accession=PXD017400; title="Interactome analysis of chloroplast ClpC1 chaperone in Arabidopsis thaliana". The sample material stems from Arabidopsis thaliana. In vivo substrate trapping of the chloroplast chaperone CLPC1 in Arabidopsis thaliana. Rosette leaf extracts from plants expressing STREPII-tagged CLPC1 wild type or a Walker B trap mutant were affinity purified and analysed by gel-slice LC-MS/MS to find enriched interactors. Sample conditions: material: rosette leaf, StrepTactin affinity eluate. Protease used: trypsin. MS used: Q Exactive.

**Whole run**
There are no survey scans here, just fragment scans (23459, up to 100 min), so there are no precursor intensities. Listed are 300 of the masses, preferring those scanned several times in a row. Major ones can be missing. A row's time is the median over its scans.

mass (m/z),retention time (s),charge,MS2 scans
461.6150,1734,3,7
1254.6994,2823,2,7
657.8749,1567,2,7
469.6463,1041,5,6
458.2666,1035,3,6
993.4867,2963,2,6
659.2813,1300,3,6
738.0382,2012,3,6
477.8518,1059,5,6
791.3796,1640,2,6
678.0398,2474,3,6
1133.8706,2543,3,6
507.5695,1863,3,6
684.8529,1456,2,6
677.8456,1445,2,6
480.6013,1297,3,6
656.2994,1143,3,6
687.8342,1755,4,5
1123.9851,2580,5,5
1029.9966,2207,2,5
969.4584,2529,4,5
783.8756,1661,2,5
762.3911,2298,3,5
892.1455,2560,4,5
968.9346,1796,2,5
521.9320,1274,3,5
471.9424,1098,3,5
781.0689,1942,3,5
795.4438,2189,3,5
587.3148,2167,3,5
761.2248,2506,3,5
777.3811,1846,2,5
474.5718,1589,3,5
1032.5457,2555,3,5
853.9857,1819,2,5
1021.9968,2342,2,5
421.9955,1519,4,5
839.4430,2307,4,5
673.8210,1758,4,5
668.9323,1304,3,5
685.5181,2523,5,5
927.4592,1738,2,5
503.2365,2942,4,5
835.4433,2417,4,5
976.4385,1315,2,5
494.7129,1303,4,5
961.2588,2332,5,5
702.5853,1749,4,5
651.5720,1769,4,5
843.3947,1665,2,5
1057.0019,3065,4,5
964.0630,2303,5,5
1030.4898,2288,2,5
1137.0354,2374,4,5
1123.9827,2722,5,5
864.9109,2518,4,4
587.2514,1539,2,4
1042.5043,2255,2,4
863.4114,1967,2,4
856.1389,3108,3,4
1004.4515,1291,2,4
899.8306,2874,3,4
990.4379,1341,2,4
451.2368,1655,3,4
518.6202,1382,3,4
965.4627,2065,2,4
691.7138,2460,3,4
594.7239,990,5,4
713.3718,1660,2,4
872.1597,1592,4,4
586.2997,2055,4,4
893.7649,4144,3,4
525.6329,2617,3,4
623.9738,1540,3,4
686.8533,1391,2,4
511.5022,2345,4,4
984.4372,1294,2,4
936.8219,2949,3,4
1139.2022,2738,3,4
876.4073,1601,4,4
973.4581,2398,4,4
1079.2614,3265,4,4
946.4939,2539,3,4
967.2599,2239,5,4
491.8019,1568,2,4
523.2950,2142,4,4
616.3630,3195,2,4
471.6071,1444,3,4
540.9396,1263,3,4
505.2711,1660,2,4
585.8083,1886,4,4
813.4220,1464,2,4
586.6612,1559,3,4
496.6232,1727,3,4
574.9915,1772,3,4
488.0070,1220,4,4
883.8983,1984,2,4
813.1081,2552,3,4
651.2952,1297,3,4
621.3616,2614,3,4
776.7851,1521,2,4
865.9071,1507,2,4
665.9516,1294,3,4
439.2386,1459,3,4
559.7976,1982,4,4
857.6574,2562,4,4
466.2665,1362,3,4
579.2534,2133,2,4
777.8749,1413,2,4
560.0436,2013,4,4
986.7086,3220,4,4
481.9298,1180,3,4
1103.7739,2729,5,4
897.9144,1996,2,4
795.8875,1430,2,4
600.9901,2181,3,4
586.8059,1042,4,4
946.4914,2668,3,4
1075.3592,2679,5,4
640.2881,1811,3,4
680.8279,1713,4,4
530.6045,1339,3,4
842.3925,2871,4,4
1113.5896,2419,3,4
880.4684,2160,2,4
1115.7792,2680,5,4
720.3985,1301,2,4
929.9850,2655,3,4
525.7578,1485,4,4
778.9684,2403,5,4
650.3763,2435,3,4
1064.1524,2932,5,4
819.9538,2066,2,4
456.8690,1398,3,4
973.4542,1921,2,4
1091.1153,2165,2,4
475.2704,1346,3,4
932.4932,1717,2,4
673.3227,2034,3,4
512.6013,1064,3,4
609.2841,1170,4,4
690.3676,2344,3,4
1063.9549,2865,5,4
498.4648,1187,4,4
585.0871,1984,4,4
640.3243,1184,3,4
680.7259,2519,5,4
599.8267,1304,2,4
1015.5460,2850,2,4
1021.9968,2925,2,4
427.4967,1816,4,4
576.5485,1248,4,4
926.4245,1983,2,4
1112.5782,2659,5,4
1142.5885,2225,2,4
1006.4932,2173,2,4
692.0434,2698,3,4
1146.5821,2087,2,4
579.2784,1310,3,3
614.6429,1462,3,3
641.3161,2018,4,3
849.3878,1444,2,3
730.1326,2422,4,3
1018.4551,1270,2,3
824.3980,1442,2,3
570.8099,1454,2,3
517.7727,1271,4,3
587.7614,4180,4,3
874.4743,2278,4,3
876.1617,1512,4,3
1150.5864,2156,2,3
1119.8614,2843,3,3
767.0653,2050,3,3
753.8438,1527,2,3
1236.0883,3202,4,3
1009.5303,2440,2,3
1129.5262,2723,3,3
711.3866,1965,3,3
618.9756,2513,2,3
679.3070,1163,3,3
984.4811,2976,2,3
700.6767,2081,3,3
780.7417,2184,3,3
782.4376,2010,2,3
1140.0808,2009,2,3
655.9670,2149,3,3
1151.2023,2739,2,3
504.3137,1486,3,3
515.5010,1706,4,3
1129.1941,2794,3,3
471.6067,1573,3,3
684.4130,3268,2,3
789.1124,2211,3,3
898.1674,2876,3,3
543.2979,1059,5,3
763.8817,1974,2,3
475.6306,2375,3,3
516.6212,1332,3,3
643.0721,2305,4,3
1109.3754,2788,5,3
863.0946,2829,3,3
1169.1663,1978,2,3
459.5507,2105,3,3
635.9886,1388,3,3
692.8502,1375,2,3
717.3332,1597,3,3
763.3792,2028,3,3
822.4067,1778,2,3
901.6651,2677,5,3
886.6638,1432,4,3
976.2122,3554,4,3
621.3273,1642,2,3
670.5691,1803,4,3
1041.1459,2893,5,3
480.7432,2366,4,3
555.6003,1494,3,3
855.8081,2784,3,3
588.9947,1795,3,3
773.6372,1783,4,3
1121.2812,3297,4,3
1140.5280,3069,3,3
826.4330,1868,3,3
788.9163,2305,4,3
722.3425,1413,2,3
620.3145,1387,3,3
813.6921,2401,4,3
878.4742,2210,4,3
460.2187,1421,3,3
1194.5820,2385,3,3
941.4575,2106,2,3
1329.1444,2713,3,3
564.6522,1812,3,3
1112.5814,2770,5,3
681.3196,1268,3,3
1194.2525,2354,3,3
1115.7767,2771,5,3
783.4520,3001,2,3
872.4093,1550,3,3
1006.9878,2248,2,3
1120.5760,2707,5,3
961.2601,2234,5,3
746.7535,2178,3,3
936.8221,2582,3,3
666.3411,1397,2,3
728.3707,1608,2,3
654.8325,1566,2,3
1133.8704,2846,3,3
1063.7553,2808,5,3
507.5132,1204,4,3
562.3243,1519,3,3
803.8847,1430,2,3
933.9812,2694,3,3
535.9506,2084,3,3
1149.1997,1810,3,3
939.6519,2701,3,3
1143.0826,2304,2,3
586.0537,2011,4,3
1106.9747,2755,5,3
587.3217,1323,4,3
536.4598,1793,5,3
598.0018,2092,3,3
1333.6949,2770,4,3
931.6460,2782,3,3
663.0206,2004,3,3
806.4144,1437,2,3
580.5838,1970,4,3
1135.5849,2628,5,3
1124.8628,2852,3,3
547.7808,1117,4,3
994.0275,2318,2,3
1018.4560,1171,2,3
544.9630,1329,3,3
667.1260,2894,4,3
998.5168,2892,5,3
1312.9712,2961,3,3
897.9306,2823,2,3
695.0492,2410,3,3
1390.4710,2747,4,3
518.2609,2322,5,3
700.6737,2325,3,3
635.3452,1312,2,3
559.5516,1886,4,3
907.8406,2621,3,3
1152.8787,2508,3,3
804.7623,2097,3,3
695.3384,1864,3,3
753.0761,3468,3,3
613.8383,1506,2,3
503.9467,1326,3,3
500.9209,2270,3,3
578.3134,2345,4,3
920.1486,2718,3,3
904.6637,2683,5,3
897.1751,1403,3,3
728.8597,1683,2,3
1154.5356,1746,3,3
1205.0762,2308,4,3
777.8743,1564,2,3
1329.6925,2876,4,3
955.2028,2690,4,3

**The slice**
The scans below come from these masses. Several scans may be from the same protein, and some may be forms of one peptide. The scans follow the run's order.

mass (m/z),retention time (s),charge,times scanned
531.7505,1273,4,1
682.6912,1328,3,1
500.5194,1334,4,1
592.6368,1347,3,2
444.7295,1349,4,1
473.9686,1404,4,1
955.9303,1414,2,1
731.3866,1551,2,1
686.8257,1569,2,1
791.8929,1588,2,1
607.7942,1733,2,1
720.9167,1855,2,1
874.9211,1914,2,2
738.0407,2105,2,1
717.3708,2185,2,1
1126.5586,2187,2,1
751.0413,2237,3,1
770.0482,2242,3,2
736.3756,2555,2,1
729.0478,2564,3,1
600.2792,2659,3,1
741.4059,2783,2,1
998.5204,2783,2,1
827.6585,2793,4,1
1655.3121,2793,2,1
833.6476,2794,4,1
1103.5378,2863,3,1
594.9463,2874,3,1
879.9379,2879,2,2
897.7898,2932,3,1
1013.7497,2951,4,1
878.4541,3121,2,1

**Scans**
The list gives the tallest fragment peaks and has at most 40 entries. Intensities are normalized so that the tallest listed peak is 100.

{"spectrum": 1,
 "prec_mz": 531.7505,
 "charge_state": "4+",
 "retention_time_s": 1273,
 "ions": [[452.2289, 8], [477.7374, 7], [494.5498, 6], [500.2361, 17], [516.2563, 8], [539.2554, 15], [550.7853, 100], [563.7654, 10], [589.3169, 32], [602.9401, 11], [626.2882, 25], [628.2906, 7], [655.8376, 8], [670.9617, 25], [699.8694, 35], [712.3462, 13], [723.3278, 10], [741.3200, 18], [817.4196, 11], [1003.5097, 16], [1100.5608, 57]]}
Identified fragments: [(452.23, "y3 +YNR"), (539.26, "y4 +S"), (626.29, "y5 +S"), (741.32, "y6 +D"), (589.32, "b5"), (817.42, "b7 +LD"), (563.77, "b9++ +H(cam)D"), (628.29, "b10++ +E"), (500.24, "b12+++ +KD")]
Possible sequences:
1. RIGFDLDH(cam)DEKDSSYNR (0.30)
2. RIGFDLDHD(cam)EKDSSYNR (0.25)
3. RIGFDLDHDE(cam)KDSSYNR (0.10)
4. RIGFDLDHDEK(cam)DSSYNR (0.10)
The doubt is over which residue is modified.

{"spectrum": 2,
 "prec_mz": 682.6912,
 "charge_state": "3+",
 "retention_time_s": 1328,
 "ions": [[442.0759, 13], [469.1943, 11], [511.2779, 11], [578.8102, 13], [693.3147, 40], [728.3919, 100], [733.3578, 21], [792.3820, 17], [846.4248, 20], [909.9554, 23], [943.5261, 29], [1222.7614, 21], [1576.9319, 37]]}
Identified fragments: [(728.39, "y6"), (943.53, "y8 +SK"), (909.96, "y15++"), (733.36, "b6"), (846.42, "b7 +L")]
Possible sequences:
1. KVENFDLEQSKPQDQLK (0.90)

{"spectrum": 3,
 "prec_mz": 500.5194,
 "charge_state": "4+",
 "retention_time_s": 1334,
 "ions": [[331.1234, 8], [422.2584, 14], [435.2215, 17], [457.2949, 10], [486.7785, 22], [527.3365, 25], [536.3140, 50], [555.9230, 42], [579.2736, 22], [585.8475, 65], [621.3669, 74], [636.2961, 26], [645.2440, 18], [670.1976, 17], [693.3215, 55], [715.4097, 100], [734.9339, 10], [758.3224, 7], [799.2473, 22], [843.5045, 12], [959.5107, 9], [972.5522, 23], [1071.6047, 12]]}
Identified fragments: [(715.41, "y6"), (843.50, "y7 +K"), (422.26, "y7++"), (972.55, "y8 +E"), (486.78, "y8++"), (1071.60, "y9 +V"), (536.31, "y9++"), (585.85, "y10++ +V"), (621.37, "y11++ +A"), (734.93, "y13++ +NI"), (331.12, "b3 +SNE"), (645.24, "b6 +AEN"), (758.32, "b7 +I")]
Possible sequences:
1. SNEAENIAVVEKPLKSDR (0.99)

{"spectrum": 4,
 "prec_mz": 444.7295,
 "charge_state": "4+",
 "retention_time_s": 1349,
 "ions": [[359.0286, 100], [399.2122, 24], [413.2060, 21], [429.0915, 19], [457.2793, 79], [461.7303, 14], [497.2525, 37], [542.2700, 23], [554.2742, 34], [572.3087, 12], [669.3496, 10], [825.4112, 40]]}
Identified fragments: [(457.28, "y4"), (572.31, "y5 +D"), (669.35, "y6 +P"), (542.27, "b4"), (825.41, "b6 +PW"), (413.21, "b6++"), (461.73, "b7++ +P"), (497.25, "b8++ +A"), (554.27, "b9++ +N")]
Possible sequences:
1. KFEHPWPANPDPNVK (0.99)

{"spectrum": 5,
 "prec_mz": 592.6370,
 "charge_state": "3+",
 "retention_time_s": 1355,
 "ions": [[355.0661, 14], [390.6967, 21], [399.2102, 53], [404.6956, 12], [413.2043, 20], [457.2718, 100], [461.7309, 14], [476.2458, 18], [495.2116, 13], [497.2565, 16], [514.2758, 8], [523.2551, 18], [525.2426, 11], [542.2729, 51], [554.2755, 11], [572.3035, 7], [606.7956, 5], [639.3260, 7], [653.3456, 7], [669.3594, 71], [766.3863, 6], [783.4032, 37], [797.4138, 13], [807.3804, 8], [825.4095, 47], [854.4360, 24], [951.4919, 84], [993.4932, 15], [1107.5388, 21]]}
The same neutral mass as scan 4, at another charge and at about the same time. Recurring here: scan 4's b6, b6++, b7++, b8++, b9++, y4, y5 and y6.
Identified fragments: [(457.27, "y4"), (572.30, "y5 +D"), (669.36, "y6 +P"), (783.40, "y7 +N"), (854.44, "y8 +A"), (951.49, "y9 +P"), (476.25, "y9++"), (542.27, "b4"), (639.33, "b5 +P"), (825.41, "b6 +W"), (413.20, "b6++"), (461.73, "b7++ +P"), (993.49, "b8 +A"), (497.26, "b8++"), (1107.54, "b9 +N"), (554.28, "b9++"), (766.39, "y7-NH3"), (525.24, "b4-NH3"), (807.38, "b6-H2O"), (404.70, "b6-NH3++"), (514.28, "a4"), (797.41, "a6"), (523.26, "internal-PDPNV")]
Possible sequences:
1. KFEHPWPANPDPNVK (0.99)

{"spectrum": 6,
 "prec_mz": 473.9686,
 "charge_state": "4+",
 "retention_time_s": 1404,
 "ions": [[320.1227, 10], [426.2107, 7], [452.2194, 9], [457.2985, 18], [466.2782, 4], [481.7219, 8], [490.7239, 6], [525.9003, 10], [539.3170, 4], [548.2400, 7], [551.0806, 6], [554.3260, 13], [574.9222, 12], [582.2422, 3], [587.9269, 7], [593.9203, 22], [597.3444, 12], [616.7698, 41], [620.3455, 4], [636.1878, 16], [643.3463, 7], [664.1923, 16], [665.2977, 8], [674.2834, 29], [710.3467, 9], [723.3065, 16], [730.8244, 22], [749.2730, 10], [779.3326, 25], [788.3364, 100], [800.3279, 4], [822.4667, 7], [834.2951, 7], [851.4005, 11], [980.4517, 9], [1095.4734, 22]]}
Identified fragments: [(452.22, "y3 +YNR"), (723.31, "y6 +D(-h2o)SS"), (851.40, "y7 +K"), (426.21, "y7++"), (980.45, "y8 +E"), (490.72, "y8++"), (1095.47, "y9 +D"), (548.24, "y9++"), (616.77, "y10++ +H"), (674.28, "y11++ +D"), (730.82, "y12++ +L"), (788.34, "y13++ +D"), (525.90, "y13+++"), (574.92, "y14+++ +F"), (593.92, "y15+++ +G"), (481.72, "y8-H2O++"), (779.33, "y13-H2O++"), (320.12, "internal-GFD")]
Possible sequences:
1. IGFDLDHDEKD(-h2o)SSYNR (0.65)
2. IGFDLDHDEKDS(-h2o)SYNR (0.10)
3. IGFDLDHDEKDSS(-h2o)YNR (0.10)
The doubt is over which residue is modified.

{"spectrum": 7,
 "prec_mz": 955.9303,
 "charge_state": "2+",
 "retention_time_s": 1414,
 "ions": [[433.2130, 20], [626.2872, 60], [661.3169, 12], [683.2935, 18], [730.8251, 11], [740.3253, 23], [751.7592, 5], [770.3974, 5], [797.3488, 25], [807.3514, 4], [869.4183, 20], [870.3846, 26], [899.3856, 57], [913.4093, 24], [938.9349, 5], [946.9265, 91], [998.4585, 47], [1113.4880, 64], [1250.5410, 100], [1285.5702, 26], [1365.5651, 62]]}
Identified fragments: [(626.29, "y5"), (869.42, "y7 +KD"), (998.46, "y8 +E"), (1113.49, "y9 +D"), (1250.54, "y10 +H"), (1365.57, "y11 +D"), (683.29, "y11++"), (797.35, "y13++ +DL"), (899.39, "y15++ +GF"), (433.21, "b4"), (661.32, "b6 +LD"), (913.41, "b8 +HD"), (1285.57, "b11 +EKD"), (730.83, "y12-H2O++"), (946.93, "prec-H2O++")]
Possible sequences:
1. IGFDLDHDEKDSSYNR (0.99)

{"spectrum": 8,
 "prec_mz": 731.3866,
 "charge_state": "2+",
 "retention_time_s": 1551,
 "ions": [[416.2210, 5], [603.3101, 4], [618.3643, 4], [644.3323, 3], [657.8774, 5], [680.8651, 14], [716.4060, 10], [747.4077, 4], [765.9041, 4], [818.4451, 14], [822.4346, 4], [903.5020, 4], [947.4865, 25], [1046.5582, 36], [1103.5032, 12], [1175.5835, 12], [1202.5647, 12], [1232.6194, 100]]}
Identified fragments: [(618.36, "y6"), (747.41, "y7 +E"), (818.45, "y8 +A"), (947.49, "y9 +E"), (1046.56, "y10 +V"), (1232.62, "y12 +GE"), (680.87, "y13++ +K"), (644.33, "b6"), (1103.50, "b11"), (1202.56, "b12 +V")]
Possible sequences:
1. TKGEVEAEMAGVLK (0.99)

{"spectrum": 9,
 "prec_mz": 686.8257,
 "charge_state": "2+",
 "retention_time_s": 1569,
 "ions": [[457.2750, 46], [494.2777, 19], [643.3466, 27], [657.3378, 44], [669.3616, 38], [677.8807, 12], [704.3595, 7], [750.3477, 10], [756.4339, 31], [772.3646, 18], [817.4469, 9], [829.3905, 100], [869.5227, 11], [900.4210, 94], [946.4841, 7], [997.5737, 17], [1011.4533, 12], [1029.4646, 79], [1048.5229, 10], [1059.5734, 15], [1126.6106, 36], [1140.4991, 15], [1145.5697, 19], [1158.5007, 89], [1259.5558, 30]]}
Identified fragments: [(494.28, "y4"), (657.34, "y5 +Y"), (772.36, "y6 +D"), (829.39, "y7 +G"), (900.42, "y8 +A"), (1029.46, "y9 +E"), (1158.50, "y10 +E"), (1259.56, "y11 +T"), (1011.45, "y9-H2O"), (1140.50, "y10-H2O")]
Possible sequences:
1. LTEEAGDYTAFR (0.99)

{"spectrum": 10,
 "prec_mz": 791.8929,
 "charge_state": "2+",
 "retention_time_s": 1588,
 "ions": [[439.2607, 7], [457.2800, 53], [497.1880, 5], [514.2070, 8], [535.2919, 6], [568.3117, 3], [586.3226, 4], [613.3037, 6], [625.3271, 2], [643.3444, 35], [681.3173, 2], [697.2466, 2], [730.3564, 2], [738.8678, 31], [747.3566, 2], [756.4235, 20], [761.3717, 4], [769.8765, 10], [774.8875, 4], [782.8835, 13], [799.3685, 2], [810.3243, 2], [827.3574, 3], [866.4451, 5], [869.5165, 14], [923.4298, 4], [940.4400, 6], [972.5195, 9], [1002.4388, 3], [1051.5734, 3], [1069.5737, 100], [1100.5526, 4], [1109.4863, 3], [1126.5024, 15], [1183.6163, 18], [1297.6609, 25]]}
Identified fragments: nothing assigned
Possible sequences: none found

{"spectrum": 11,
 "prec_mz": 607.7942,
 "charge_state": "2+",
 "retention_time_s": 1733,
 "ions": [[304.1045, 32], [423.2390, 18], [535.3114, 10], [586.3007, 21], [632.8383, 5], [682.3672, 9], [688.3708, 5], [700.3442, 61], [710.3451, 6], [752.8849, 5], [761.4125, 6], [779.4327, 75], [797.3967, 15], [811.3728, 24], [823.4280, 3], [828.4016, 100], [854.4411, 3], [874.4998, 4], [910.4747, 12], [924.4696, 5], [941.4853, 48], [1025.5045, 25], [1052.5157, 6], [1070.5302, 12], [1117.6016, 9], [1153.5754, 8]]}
Identified fragments: [(423.24, "y3 +FTR"), (586.30, "y4 +Y"), (700.34, "y5 +N"), (828.40, "y6 +Q"), (941.49, "y7 +L"), (1070.53, "y8 +E"), (811.37, "y6-NH3"), (924.47, "y7-NH3"), (1052.52, "y8-H2O")]
Possible sequences:
1. GSELQNYFTR (0.99)

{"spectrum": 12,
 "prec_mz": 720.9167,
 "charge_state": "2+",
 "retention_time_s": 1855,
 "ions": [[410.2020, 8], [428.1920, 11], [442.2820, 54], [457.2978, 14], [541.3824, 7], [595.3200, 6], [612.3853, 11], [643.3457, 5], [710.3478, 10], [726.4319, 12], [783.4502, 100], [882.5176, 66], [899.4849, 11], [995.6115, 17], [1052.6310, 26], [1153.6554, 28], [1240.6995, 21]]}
Identified fragments: [(442.28, "y4"), (612.39, "y6 +AV"), (726.43, "y7 +N"), (783.45, "y8 +G"), (882.52, "y9 +V"), (995.61, "y10 +L"), (1052.63, "y11 +G"), (1153.66, "y12 +T"), (1240.70, "y13 +S")]
Possible sequences:
1. SLSTGLVGNAVPLGR (0.99)

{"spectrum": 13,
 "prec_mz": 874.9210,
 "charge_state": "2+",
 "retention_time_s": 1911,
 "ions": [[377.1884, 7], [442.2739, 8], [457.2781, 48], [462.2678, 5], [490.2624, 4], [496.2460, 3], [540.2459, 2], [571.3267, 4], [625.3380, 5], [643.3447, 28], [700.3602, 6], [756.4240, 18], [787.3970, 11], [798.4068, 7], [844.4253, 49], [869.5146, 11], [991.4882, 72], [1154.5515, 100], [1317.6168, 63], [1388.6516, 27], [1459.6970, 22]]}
Identified fragments: nothing assigned
Possible sequences: no peptide assigned

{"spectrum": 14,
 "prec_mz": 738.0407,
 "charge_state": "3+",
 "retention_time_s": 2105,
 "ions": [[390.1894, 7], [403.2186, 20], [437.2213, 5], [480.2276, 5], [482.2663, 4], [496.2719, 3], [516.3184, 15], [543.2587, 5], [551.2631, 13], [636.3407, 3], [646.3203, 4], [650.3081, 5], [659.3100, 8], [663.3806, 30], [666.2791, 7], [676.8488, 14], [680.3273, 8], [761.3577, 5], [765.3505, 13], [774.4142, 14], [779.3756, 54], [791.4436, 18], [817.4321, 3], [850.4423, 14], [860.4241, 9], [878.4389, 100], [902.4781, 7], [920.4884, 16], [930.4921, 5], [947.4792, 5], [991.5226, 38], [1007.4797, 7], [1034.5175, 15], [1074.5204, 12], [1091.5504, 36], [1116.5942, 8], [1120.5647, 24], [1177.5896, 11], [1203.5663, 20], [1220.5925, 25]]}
Identified fragments: nothing assigned
Possible sequences: unknown

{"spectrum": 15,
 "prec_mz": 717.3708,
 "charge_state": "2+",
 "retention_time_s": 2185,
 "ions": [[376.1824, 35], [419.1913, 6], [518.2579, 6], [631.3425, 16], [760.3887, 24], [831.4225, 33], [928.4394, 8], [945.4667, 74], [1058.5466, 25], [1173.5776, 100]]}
Identified fragments: [(419.19, "y3 +EDR"), (518.26, "y4 +V"), (631.34, "y5 +L"), (760.39, "y6 +E"), (831.42, "y7 +A"), (945.47, "y8 +N"), (1058.55, "y9 +I"), (1173.58, "y10 +D"), (928.44, "y8-NH3")]
Possible sequences:
1. LFDINAELVEDR (0.99)

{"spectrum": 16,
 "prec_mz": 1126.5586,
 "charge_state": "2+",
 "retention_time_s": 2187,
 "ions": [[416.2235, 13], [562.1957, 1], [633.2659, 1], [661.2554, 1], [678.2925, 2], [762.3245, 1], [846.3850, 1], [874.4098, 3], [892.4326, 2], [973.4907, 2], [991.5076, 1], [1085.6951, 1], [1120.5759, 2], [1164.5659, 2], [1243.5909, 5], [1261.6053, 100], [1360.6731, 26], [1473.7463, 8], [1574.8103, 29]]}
Identified fragments: [(416.22, "y4"), (1164.57, "y12"), (1261.61, "y13 +P"), (1360.67, "y14 +V"), (1473.75, "y15 +L"), (1574.81, "y16 +T"), (678.29, "b6"), (892.43, "b8 +TL"), (991.51, "b9 +V"), (1243.59, "y13-H2O"), (562.20, "b5-NH3"), (661.26, "b6-NH3"), (762.32, "b7-NH3"), (874.41, "b8-H2O"), (973.49, "b9-H2O")]
Possible sequences:
1. FMDANVTLVPSITSSSADPSGR (0.90)

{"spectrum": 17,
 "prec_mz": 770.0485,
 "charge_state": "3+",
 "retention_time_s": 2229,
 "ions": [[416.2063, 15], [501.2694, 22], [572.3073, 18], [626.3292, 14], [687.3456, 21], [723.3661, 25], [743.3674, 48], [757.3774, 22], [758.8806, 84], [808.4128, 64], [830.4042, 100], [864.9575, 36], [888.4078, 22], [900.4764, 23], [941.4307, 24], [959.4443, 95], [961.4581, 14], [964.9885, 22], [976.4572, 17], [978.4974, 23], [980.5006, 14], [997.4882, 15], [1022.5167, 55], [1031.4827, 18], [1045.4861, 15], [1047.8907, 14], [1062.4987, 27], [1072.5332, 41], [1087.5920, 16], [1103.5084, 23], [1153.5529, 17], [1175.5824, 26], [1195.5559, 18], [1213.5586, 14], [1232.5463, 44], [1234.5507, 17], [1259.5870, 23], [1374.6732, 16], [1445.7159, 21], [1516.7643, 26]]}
Identified fragments: [(1062.50, "y8"), (1175.58, "y9 +L"), (1374.67, "y11 +AQ"), (1445.72, "y12 +A"), (723.37, "y12++"), (1516.76, "y13 +A"), (758.88, "y13++"), (808.41, "y14++ +V"), (864.96, "y15++ +L"), (900.48, "y16++ +A"), (964.99, "y17++ +E"), (1022.52, "y18++ +D")]
Possible sequences:
1. YTDEALVAAAQLSH(cam)QYISDR (0.45)
2. YTDEALVAAAQLSHQYISD(cam)R (0.25)
The doubt is over which residue is modified.

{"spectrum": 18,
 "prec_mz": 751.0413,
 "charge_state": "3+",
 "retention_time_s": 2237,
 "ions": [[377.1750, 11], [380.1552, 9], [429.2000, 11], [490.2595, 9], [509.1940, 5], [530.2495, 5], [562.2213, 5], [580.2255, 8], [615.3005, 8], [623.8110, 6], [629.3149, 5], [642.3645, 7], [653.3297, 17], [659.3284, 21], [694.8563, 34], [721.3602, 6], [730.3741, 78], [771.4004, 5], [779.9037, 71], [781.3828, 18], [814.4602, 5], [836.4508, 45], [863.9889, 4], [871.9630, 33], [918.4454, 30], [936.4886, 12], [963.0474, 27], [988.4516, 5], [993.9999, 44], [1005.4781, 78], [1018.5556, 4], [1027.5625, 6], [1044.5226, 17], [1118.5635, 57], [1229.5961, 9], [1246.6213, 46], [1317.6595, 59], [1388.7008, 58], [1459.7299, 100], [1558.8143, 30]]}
Identified fragments: [(377.18, "y3 +SDR"), (490.26, "y4 +I"), (653.33, "y5 +Y"), (781.38, "y6 +Q"), (918.45, "y7 +H"), (1118.56, "y9 +LS"), (623.81, "y10++ +Q"), (1317.66, "y11 +A"), (659.33, "y11++"), (1388.70, "y12 +A"), (694.86, "y12++"), (1459.73, "y13 +A"), (730.37, "y13++"), (1558.81, "y14 +V"), (779.90, "y14++"), (836.45, "y15++ +L"), (871.96, "y16++ +A"), (936.49, "y17++ +E"), (994.00, "y18++ +D"), (1044.52, "y19++ +T"), (509.19, "b4"), (580.23, "b5 +A"), (1005.48, "b10"), (1246.62, "b12 +QL"), (988.45, "y8-NH3"), (615.30, "y10-NH3++"), (721.36, "y13-H2O++"), (771.40, "y14-NH3++"), (562.22, "b5-H2O"), (1229.60, "b12-NH3"), (429.20, "internal-DEAL")]
Possible sequences:
1. YTDEALVAAAQLSHQYISDR (0.99)

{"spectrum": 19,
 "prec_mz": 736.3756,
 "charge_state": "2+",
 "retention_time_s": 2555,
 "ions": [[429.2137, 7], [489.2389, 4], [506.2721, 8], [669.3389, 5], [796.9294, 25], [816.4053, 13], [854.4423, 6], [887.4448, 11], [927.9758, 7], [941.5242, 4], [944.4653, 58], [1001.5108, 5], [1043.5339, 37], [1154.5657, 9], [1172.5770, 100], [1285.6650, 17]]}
Identified fragments: [(506.27, "y4"), (669.34, "y5 +Y"), (816.41, "y6 +F"), (887.44, "y7 +A"), (944.47, "y8 +G"), (1043.53, "y9 +V"), (1172.58, "y10 +E"), (1285.67, "y11 +I"), (429.21, "b3 +WIE"), (1154.57, "y10-H2O")]
Possible sequences:
1. WIEVGAFYPFSR (0.99)

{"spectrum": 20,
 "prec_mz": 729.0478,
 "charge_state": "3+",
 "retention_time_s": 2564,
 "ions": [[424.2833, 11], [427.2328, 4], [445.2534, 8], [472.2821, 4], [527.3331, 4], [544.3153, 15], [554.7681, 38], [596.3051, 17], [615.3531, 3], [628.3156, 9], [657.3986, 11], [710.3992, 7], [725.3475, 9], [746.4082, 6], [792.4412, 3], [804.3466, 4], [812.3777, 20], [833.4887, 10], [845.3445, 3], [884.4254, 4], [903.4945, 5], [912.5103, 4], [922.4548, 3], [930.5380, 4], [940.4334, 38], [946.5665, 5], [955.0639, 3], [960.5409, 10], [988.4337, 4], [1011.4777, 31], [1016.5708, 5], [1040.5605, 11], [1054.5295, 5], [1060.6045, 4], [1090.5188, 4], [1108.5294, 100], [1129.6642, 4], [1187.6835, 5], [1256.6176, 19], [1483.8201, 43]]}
Identified fragments: [(596.31, "y6"), (725.35, "y7 +E"), (812.38, "y8 +S"), (940.43, "y10 +GA"), (1011.48, "y11 +A"), (1108.53, "y12 +P"), (554.77, "y12++"), (746.41, "b7"), (930.54, "b9 +IA"), (1090.52, "y12-H2O"), (912.51, "b9-H2O"), (544.32, "internal-PFSLV"), (657.40, "internal-PFSLVI")]
Possible sequences:
1. TTPFSLVIAFPAGASEGYATGK (0.90)

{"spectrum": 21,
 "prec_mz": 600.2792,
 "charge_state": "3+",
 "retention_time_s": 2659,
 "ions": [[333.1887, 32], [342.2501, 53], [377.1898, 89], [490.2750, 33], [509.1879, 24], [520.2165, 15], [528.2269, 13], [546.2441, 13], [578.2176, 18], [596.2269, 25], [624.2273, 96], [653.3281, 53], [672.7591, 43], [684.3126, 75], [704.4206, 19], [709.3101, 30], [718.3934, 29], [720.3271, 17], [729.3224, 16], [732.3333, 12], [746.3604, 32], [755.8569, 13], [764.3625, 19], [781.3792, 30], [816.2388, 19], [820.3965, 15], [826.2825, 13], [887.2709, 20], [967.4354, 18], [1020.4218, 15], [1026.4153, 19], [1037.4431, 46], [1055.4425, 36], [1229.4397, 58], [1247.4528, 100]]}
Identified fragments: [(820.40, "y7"), (967.44, "y8 +M(ox)"), (1247.45, "b12"), (1229.44, "b12-H2O")]
Possible sequences:
1. VGGFAAEEAM(ox)EDPIPIL plus an aluminium ion in place of three protons (+23.958 Da), site not determined (0.40)

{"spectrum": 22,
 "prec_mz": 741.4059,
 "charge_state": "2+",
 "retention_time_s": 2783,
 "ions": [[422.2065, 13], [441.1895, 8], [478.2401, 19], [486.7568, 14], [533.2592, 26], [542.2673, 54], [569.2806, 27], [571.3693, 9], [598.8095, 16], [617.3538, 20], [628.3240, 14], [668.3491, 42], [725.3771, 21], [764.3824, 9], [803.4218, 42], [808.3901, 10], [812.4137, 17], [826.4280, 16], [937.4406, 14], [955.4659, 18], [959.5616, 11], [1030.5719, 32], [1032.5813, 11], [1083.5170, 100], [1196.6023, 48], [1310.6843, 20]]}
Identified fragments: nothing assigned
Possible sequences: unassigned

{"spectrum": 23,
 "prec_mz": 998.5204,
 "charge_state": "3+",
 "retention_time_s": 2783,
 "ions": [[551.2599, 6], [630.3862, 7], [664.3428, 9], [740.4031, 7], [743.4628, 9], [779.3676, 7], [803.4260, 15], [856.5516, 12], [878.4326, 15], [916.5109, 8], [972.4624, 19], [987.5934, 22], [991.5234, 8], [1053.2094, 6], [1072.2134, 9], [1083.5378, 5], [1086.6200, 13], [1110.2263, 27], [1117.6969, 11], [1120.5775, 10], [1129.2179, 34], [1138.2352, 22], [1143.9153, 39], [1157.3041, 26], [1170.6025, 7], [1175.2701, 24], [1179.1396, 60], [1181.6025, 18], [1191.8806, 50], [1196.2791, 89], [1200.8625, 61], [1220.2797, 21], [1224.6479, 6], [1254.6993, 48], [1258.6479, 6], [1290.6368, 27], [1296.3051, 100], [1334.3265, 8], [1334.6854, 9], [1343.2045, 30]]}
Identified fragments: nothing assigned
Possible sequences: unknown

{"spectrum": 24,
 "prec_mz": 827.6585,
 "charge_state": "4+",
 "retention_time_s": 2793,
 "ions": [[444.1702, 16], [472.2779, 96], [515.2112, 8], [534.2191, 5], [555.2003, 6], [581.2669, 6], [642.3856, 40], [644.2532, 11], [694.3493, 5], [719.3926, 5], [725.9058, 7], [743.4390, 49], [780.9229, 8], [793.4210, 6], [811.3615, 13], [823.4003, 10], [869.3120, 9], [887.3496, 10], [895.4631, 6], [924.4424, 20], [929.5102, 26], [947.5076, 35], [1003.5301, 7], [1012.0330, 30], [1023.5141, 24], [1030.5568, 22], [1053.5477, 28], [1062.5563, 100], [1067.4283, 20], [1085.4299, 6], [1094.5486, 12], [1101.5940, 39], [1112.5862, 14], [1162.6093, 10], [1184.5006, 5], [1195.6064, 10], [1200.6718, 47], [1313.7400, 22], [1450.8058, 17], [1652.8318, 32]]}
Identified fragments: [(472.28, "y4"), (642.39, "y6 +GI"), (743.44, "y7 +T"), (929.51, "y8 +W"), (1030.56, "y9 +T"), (1101.59, "y10 +A"), (1200.67, "y11 +V"), (1313.74, "y12 +I"), (1450.81, "y13 +H"), (725.91, "y13++"), (947.51, "y17++"), (1012.03, "y18++ +E"), (1062.56, "y19++ +T"), (1162.61, "y21++ +TV"), (444.17, "b4"), (515.21, "b5 +A"), (644.25, "b6 +E"), (887.35, "b9 +EGG"), (1085.43, "b11 +PT"), (1184.50, "b12 +V"), (780.92, "y14-H2O++"), (895.46, "y16-NH3++"), (1003.53, "y18-NH3++"), (1053.55, "y19-H2O++"), (1067.43, "b11-H2O"), (823.40, "prec-NH3++++")]
Possible sequences:
1. AENEAEEGGPTVTESDIQHIVATWTGIPVEK (0.99)

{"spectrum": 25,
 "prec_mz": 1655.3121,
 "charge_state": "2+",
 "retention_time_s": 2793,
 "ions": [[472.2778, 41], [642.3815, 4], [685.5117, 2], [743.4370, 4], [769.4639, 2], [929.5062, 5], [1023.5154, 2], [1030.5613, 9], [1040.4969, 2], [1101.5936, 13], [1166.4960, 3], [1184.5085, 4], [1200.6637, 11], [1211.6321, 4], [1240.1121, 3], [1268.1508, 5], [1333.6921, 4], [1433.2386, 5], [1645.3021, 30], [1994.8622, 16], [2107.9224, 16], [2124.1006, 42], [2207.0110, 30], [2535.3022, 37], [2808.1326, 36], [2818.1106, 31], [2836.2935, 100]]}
Identified fragments: [(472.28, "y4"), (642.38, "y6 +GI"), (743.44, "y7 +T"), (929.51, "y8 +W"), (1030.56, "y9 +T"), (1101.59, "y10 +A"), (1200.66, "y11 +V"), (2124.10, "y19"), (2535.30, "y24"), (1268.15, "y24++"), (1184.51, "b12"), (1994.86, "b19"), (2107.92, "b20 +I"), (2207.01, "b21 +V"), (2836.29, "b27"), (1166.50, "b12-H2O"), (1645.30, "prec-H2O++")]
Possible sequences:
1. AENEAEEGGPTVTESDIQHIVATWTGIPVEK as its M+2 isotope (0.90)

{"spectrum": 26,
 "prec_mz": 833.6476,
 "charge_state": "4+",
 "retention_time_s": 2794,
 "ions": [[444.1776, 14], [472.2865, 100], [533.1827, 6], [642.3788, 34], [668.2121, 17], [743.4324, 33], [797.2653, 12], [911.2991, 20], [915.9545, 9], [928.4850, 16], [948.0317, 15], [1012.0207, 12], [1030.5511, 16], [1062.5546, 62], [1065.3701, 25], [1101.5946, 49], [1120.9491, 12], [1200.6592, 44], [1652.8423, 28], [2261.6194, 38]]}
Identified fragments: [(642.38, "y6"), (743.43, "y7 +T"), (1030.55, "y9 +TW"), (1101.59, "y10 +A"), (1200.66, "y11 +V"), (1012.02, "y18++"), (1062.55, "y19++ +T"), (444.18, "b4"), (668.21, "b6 +AE(al)"), (797.27, "b7 +E"), (911.30, "b9 +GG")]
Possible sequences:
1. AENEAEEGGPTVTESDIQHIVATWTGIPVEK with an aluminium ion in place of three protons (+23.958 Da) (unlocalised) (0.40)

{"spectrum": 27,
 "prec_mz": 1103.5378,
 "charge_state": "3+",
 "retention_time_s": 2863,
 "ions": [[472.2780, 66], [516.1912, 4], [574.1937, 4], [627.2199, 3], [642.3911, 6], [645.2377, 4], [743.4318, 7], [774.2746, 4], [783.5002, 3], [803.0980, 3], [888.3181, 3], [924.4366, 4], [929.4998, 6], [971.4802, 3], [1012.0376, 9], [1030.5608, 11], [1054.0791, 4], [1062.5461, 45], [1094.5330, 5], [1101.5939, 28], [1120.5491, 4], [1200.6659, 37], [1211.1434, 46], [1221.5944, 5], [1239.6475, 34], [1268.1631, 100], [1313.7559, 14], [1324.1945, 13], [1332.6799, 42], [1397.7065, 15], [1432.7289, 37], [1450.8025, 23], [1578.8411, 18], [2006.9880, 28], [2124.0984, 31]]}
Relative to scan 24, the neutral mass is about 0.99 Da heavier. Shared peaks include that scan's y8, y9, y10, y11, y12, y13, y18++ and y19++. Shifted by that mass: scan 24's b5 to 516.19, b6 to 645.24, b9 to 888.32.
Identified fragments: [(472.28, "y4"), (642.39, "y6 +GI"), (743.43, "y7 +T"), (929.50, "y8 +W"), (1030.56, "y9 +T"), (1101.59, "y10 +A"), (1200.67, "y11 +V"), (1313.76, "y12 +I"), (1450.80, "y13 +H"), (1578.84, "y14 +Q"), (1012.04, "y18++"), (2124.10, "y19 +T"), (1062.55, "y19++"), (1211.14, "y22++ +PTV"), (1239.65, "y23++ +G"), (1268.16, "y24++ +G"), (1332.68, "y25++ +E"), (1432.73, "y27++ +AE"), (516.19, "b5"), (645.24, "b6 +E"), (774.27, "b7 +E"), (888.32, "b9 +GG"), (627.22, "b6-H2O")]
Possible sequences:
1. AEN(deam)EAEEGGPTVTESDIQHIVATWTGIPVEK (0.90)

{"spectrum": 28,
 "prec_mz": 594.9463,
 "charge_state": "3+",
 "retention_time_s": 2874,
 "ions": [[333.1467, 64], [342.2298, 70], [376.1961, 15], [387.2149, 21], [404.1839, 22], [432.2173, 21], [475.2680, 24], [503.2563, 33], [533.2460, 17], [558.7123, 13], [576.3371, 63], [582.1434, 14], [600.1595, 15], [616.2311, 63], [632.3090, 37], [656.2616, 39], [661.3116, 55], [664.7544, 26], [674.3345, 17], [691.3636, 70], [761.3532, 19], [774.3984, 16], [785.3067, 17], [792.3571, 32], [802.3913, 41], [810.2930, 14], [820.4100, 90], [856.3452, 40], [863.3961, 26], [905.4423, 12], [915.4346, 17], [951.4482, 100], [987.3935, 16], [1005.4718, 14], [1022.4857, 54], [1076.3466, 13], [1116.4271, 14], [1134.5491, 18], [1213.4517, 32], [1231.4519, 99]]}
Identified fragments: [(820.41, "y7"), (951.45, "y8 +M"), (1022.49, "y9 +A"), (432.22, "b5"), (503.26, "b6 +A"), (632.31, "b7 +E"), (761.35, "b8 +E"), (1116.43, "b11 +AME(al)"), (1231.45, "b12 +D"), (802.39, "y7-H2O"), (1213.45, "b12-H2O"), (475.27, "a6")]
Possible sequences:
1. VGGFAAEEAMEDPIPIL with an aluminium ion in place of three protons (+23.958 Da); the site is not settled (0.90)

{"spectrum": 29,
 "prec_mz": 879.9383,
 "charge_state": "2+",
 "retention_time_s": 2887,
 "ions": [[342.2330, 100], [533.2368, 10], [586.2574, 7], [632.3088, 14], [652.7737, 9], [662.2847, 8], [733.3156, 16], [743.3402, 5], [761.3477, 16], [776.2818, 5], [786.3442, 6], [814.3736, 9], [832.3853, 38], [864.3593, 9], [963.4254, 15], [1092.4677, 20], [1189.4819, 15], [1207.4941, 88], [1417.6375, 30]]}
Relative to scan 28, the neutral mass is about 23.96 Da lighter. The peaks in common include scan 28's b7 and b8. Shifted by that mass: scan 28's b11 to 1092.47, b12 to 1207.49.
Identified fragments: [(632.31, "b7"), (761.35, "b8 +E"), (832.39, "b9 +A"), (963.43, "b10 +M"), (1092.47, "b11 +E"), (1207.49, "b12 +D"), (1417.64, "b14 +PI"), (743.34, "b8-H2O"), (814.37, "b9-H2O"), (1189.48, "b12-H2O")]
Possible sequences:
1. VGGFAAEEAMEDPIPIL (0.90)

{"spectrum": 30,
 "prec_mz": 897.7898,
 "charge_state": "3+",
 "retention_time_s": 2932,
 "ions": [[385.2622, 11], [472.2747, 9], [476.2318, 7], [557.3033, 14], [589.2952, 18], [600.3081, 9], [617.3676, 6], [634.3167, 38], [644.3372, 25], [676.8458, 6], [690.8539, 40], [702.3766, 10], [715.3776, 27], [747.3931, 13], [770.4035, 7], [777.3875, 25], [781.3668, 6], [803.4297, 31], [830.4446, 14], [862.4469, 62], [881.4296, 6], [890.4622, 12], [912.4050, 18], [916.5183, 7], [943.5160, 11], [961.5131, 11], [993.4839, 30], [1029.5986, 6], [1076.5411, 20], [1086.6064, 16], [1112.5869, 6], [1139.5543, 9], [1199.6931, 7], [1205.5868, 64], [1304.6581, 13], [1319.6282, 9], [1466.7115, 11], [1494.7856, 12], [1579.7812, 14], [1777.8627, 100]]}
Identified fragments: [(385.26, "y3 +LPR"), (557.30, "y5 +GD"), (644.34, "y6 +S"), (715.38, "y7 +A"), (862.45, "y8 +F"), (961.51, "y9 +V"), (1076.54, "y10 +D"), (1205.59, "y11 +E"), (1304.66, "y12 +V"), (1579.78, "y15 +SST"), (600.31, "b6"), (770.40, "b8 +GL"), (1112.59, "b11 +TQL"), (943.52, "y9-H2O"), (781.37, "y15-H2O++")]
Possible sequences:
1. TLQDAAGLTQLSSTVEDVFASGDLPR (0.90)

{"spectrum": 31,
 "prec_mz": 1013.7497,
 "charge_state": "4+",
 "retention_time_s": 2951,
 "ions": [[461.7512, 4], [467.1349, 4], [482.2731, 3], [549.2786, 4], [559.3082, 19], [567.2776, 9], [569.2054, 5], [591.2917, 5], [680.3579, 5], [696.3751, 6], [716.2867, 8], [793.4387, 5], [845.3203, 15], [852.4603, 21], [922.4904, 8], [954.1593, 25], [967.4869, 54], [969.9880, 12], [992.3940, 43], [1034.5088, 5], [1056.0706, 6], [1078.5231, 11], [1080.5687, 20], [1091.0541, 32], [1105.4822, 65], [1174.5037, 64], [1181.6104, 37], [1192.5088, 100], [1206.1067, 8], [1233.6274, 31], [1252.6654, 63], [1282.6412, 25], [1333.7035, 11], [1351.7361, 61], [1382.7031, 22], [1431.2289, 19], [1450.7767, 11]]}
Identified fragments: [(559.31, "y5"), (696.38, "y6 +H"), (852.46, "y8 +GV"), (967.49, "y9 +N(deam)"), (1080.57, "y10 +L"), (1181.61, "y11 +T"), (1252.67, "y12 +A"), (1351.74, "y13 +V"), (1450.78, "y14 +V"), (969.99, "y19++"), (1034.51, "y20++ +E"), (1091.05, "y21++ +L"), (1233.63, "y24++ +GDL"), (1333.70, "y26++ +TV"), (954.16, "y28+++ +PP"), (569.21, "b5"), (716.29, "b6 +F"), (845.32, "b7 +E"), (992.39, "b8 +F"), (1105.48, "b9 +I"), (1192.51, "b10 +S"), (1174.50, "b10-H2O"), (567.28, "internal-PPTVGD")]
Possible sequences:
1. DVGC(cam)HFEFISPPTVGDLLESSADQVVATLN(deam)GVHPDSIK (0.99)

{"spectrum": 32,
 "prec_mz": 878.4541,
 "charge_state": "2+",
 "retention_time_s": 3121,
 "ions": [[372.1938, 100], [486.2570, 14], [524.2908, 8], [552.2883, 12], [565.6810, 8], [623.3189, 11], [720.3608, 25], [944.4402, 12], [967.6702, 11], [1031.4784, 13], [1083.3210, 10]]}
Identified fragments: [(372.19, "y4"), (486.26, "b5"), (720.36, "b7 +YA")]
Possible sequences:
1. ASDVLYAIGAYFIPAAN (0.60)

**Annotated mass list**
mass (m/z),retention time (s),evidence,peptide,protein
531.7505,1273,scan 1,RIGFDLDH(cam)DEKDSSYNR (only a guess),"CLPC2, if the peptide is right"
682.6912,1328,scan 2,KVENFDLEQSKPQDQLK,REC2
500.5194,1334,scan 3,SNEAENIAVVEKPLKSDR,ISA1
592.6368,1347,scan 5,KFEHPWPANPDPNVK,CAC3
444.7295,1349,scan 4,KFEHPWPANPDPNVK,CAC3
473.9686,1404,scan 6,IGFDLDHDEKD(-h2o)SSYNR (site uncertain),CLPC2
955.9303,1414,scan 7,IGFDLDHDEKDSSYNR,CLPC2
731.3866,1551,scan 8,TKGEVEAEMAGVLK,CAC3
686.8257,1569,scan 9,LTEEAGDYTAFR,RH3
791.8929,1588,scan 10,not assigned,-
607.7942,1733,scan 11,GSELQNYFTR,ABCE2
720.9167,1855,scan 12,SLSTGLVGNAVPLGR,RSH1
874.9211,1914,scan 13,not assigned,-
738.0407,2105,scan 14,not assigned,-
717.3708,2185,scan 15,LFDINAELVEDR,BETAB-AD (or a close relative)
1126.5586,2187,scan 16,FMDANVTLVPSITSSSADPSGR,"Alanine-tRNA ligase, putative (DUF760) (Q9LP80)"
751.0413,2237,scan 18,YTDEALVAAAQLSHQYISDR,CLPC2
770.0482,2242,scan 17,YTDEALVAAAQLSH(cam)QYISDR (only a guess),"CLPC2, if the peptide is right"
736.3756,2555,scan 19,WIEVGAFYPFSR,XYL1 (or a close relative)
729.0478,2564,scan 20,TTPFSLVIAFPAGASEGYATGK,XYL1
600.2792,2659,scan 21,"VGGFAAEEAM(ox)EDPIPIL and an aluminium ion in place of three protons (+23.958 Da), position not fixed by the fragments (only a guess)","CLPC2, if the peptide is right"
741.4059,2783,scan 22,not assigned,-
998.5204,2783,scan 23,not assigned,-
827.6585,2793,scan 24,AENEAEEGGPTVTESDIQHIVATWTGIPVEK,CLPC2
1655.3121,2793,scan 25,AENEAEEGGPTVTESDIQHIVATWTGIPVEK as its M+2 isotope,CLPC2
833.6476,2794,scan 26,AENEAEEGGPTVTESDIQHIVATWTGIPVEK with an aluminium ion in place of three protons (+23.958 Da); the site is not settled (only a guess),"CLPC2, if the peptide is right"
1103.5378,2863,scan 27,AEN(deam)EAEEGGPTVTESDIQHIVATWTGIPVEK,CLPC2
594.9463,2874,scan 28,VGGFAAEEAMEDPIPIL with an aluminium ion in place of three protons (+23.958 Da); the site is not settled,CLPC2
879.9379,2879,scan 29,VGGFAAEEAMEDPIPIL,CLPC2
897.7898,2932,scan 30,TLQDAAGLTQLSSTVEDVFASGDLPR,COG7
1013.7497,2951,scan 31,DVGC(cam)HFEFISPPTVGDLLESSADQVVATLN(deam)GVHPDSIK,RH3
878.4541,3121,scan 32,ASDVLYAIGAYFIPAAN (uncertain),"JAL5, if the peptide is right"

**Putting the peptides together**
- Scans 4, 5 and 8: 2 peptides of Acetyl-coenzyme A carboxylase carboxyl transferase subunit alpha, chloroplastic (CAC3, Q9LD43). These scans cover residues 62-76 and 608-621 of its 769 residues.
- Scans 6, 7, 18, 24, 25, 27, 28 and 29: 4 peptides of Chaperone protein ClpC2, chloroplastic (CLPC2, Q9SXJ7). These scans cover residues 481-500, 581-611, 793-808 and 936-952 of its 952 residues. Scans 1, 17, 21 and 26 may belong here too.
- Scans 9 and 31: 2 peptides of DEAD-box ATP-dependent RNA helicase 3, chloroplastic (RH3, Q8L7S8). These scans cover residues 164-175 and 468-505 of its 748 residues.
- Scans 19 and 20: 2 peptides of Alpha-xylosidase 1 (XYL1, Q9S7Y7). These scans cover residues 608-619 and 769-790 of its 915 residues. 1 of the peptides could also come from a close relative.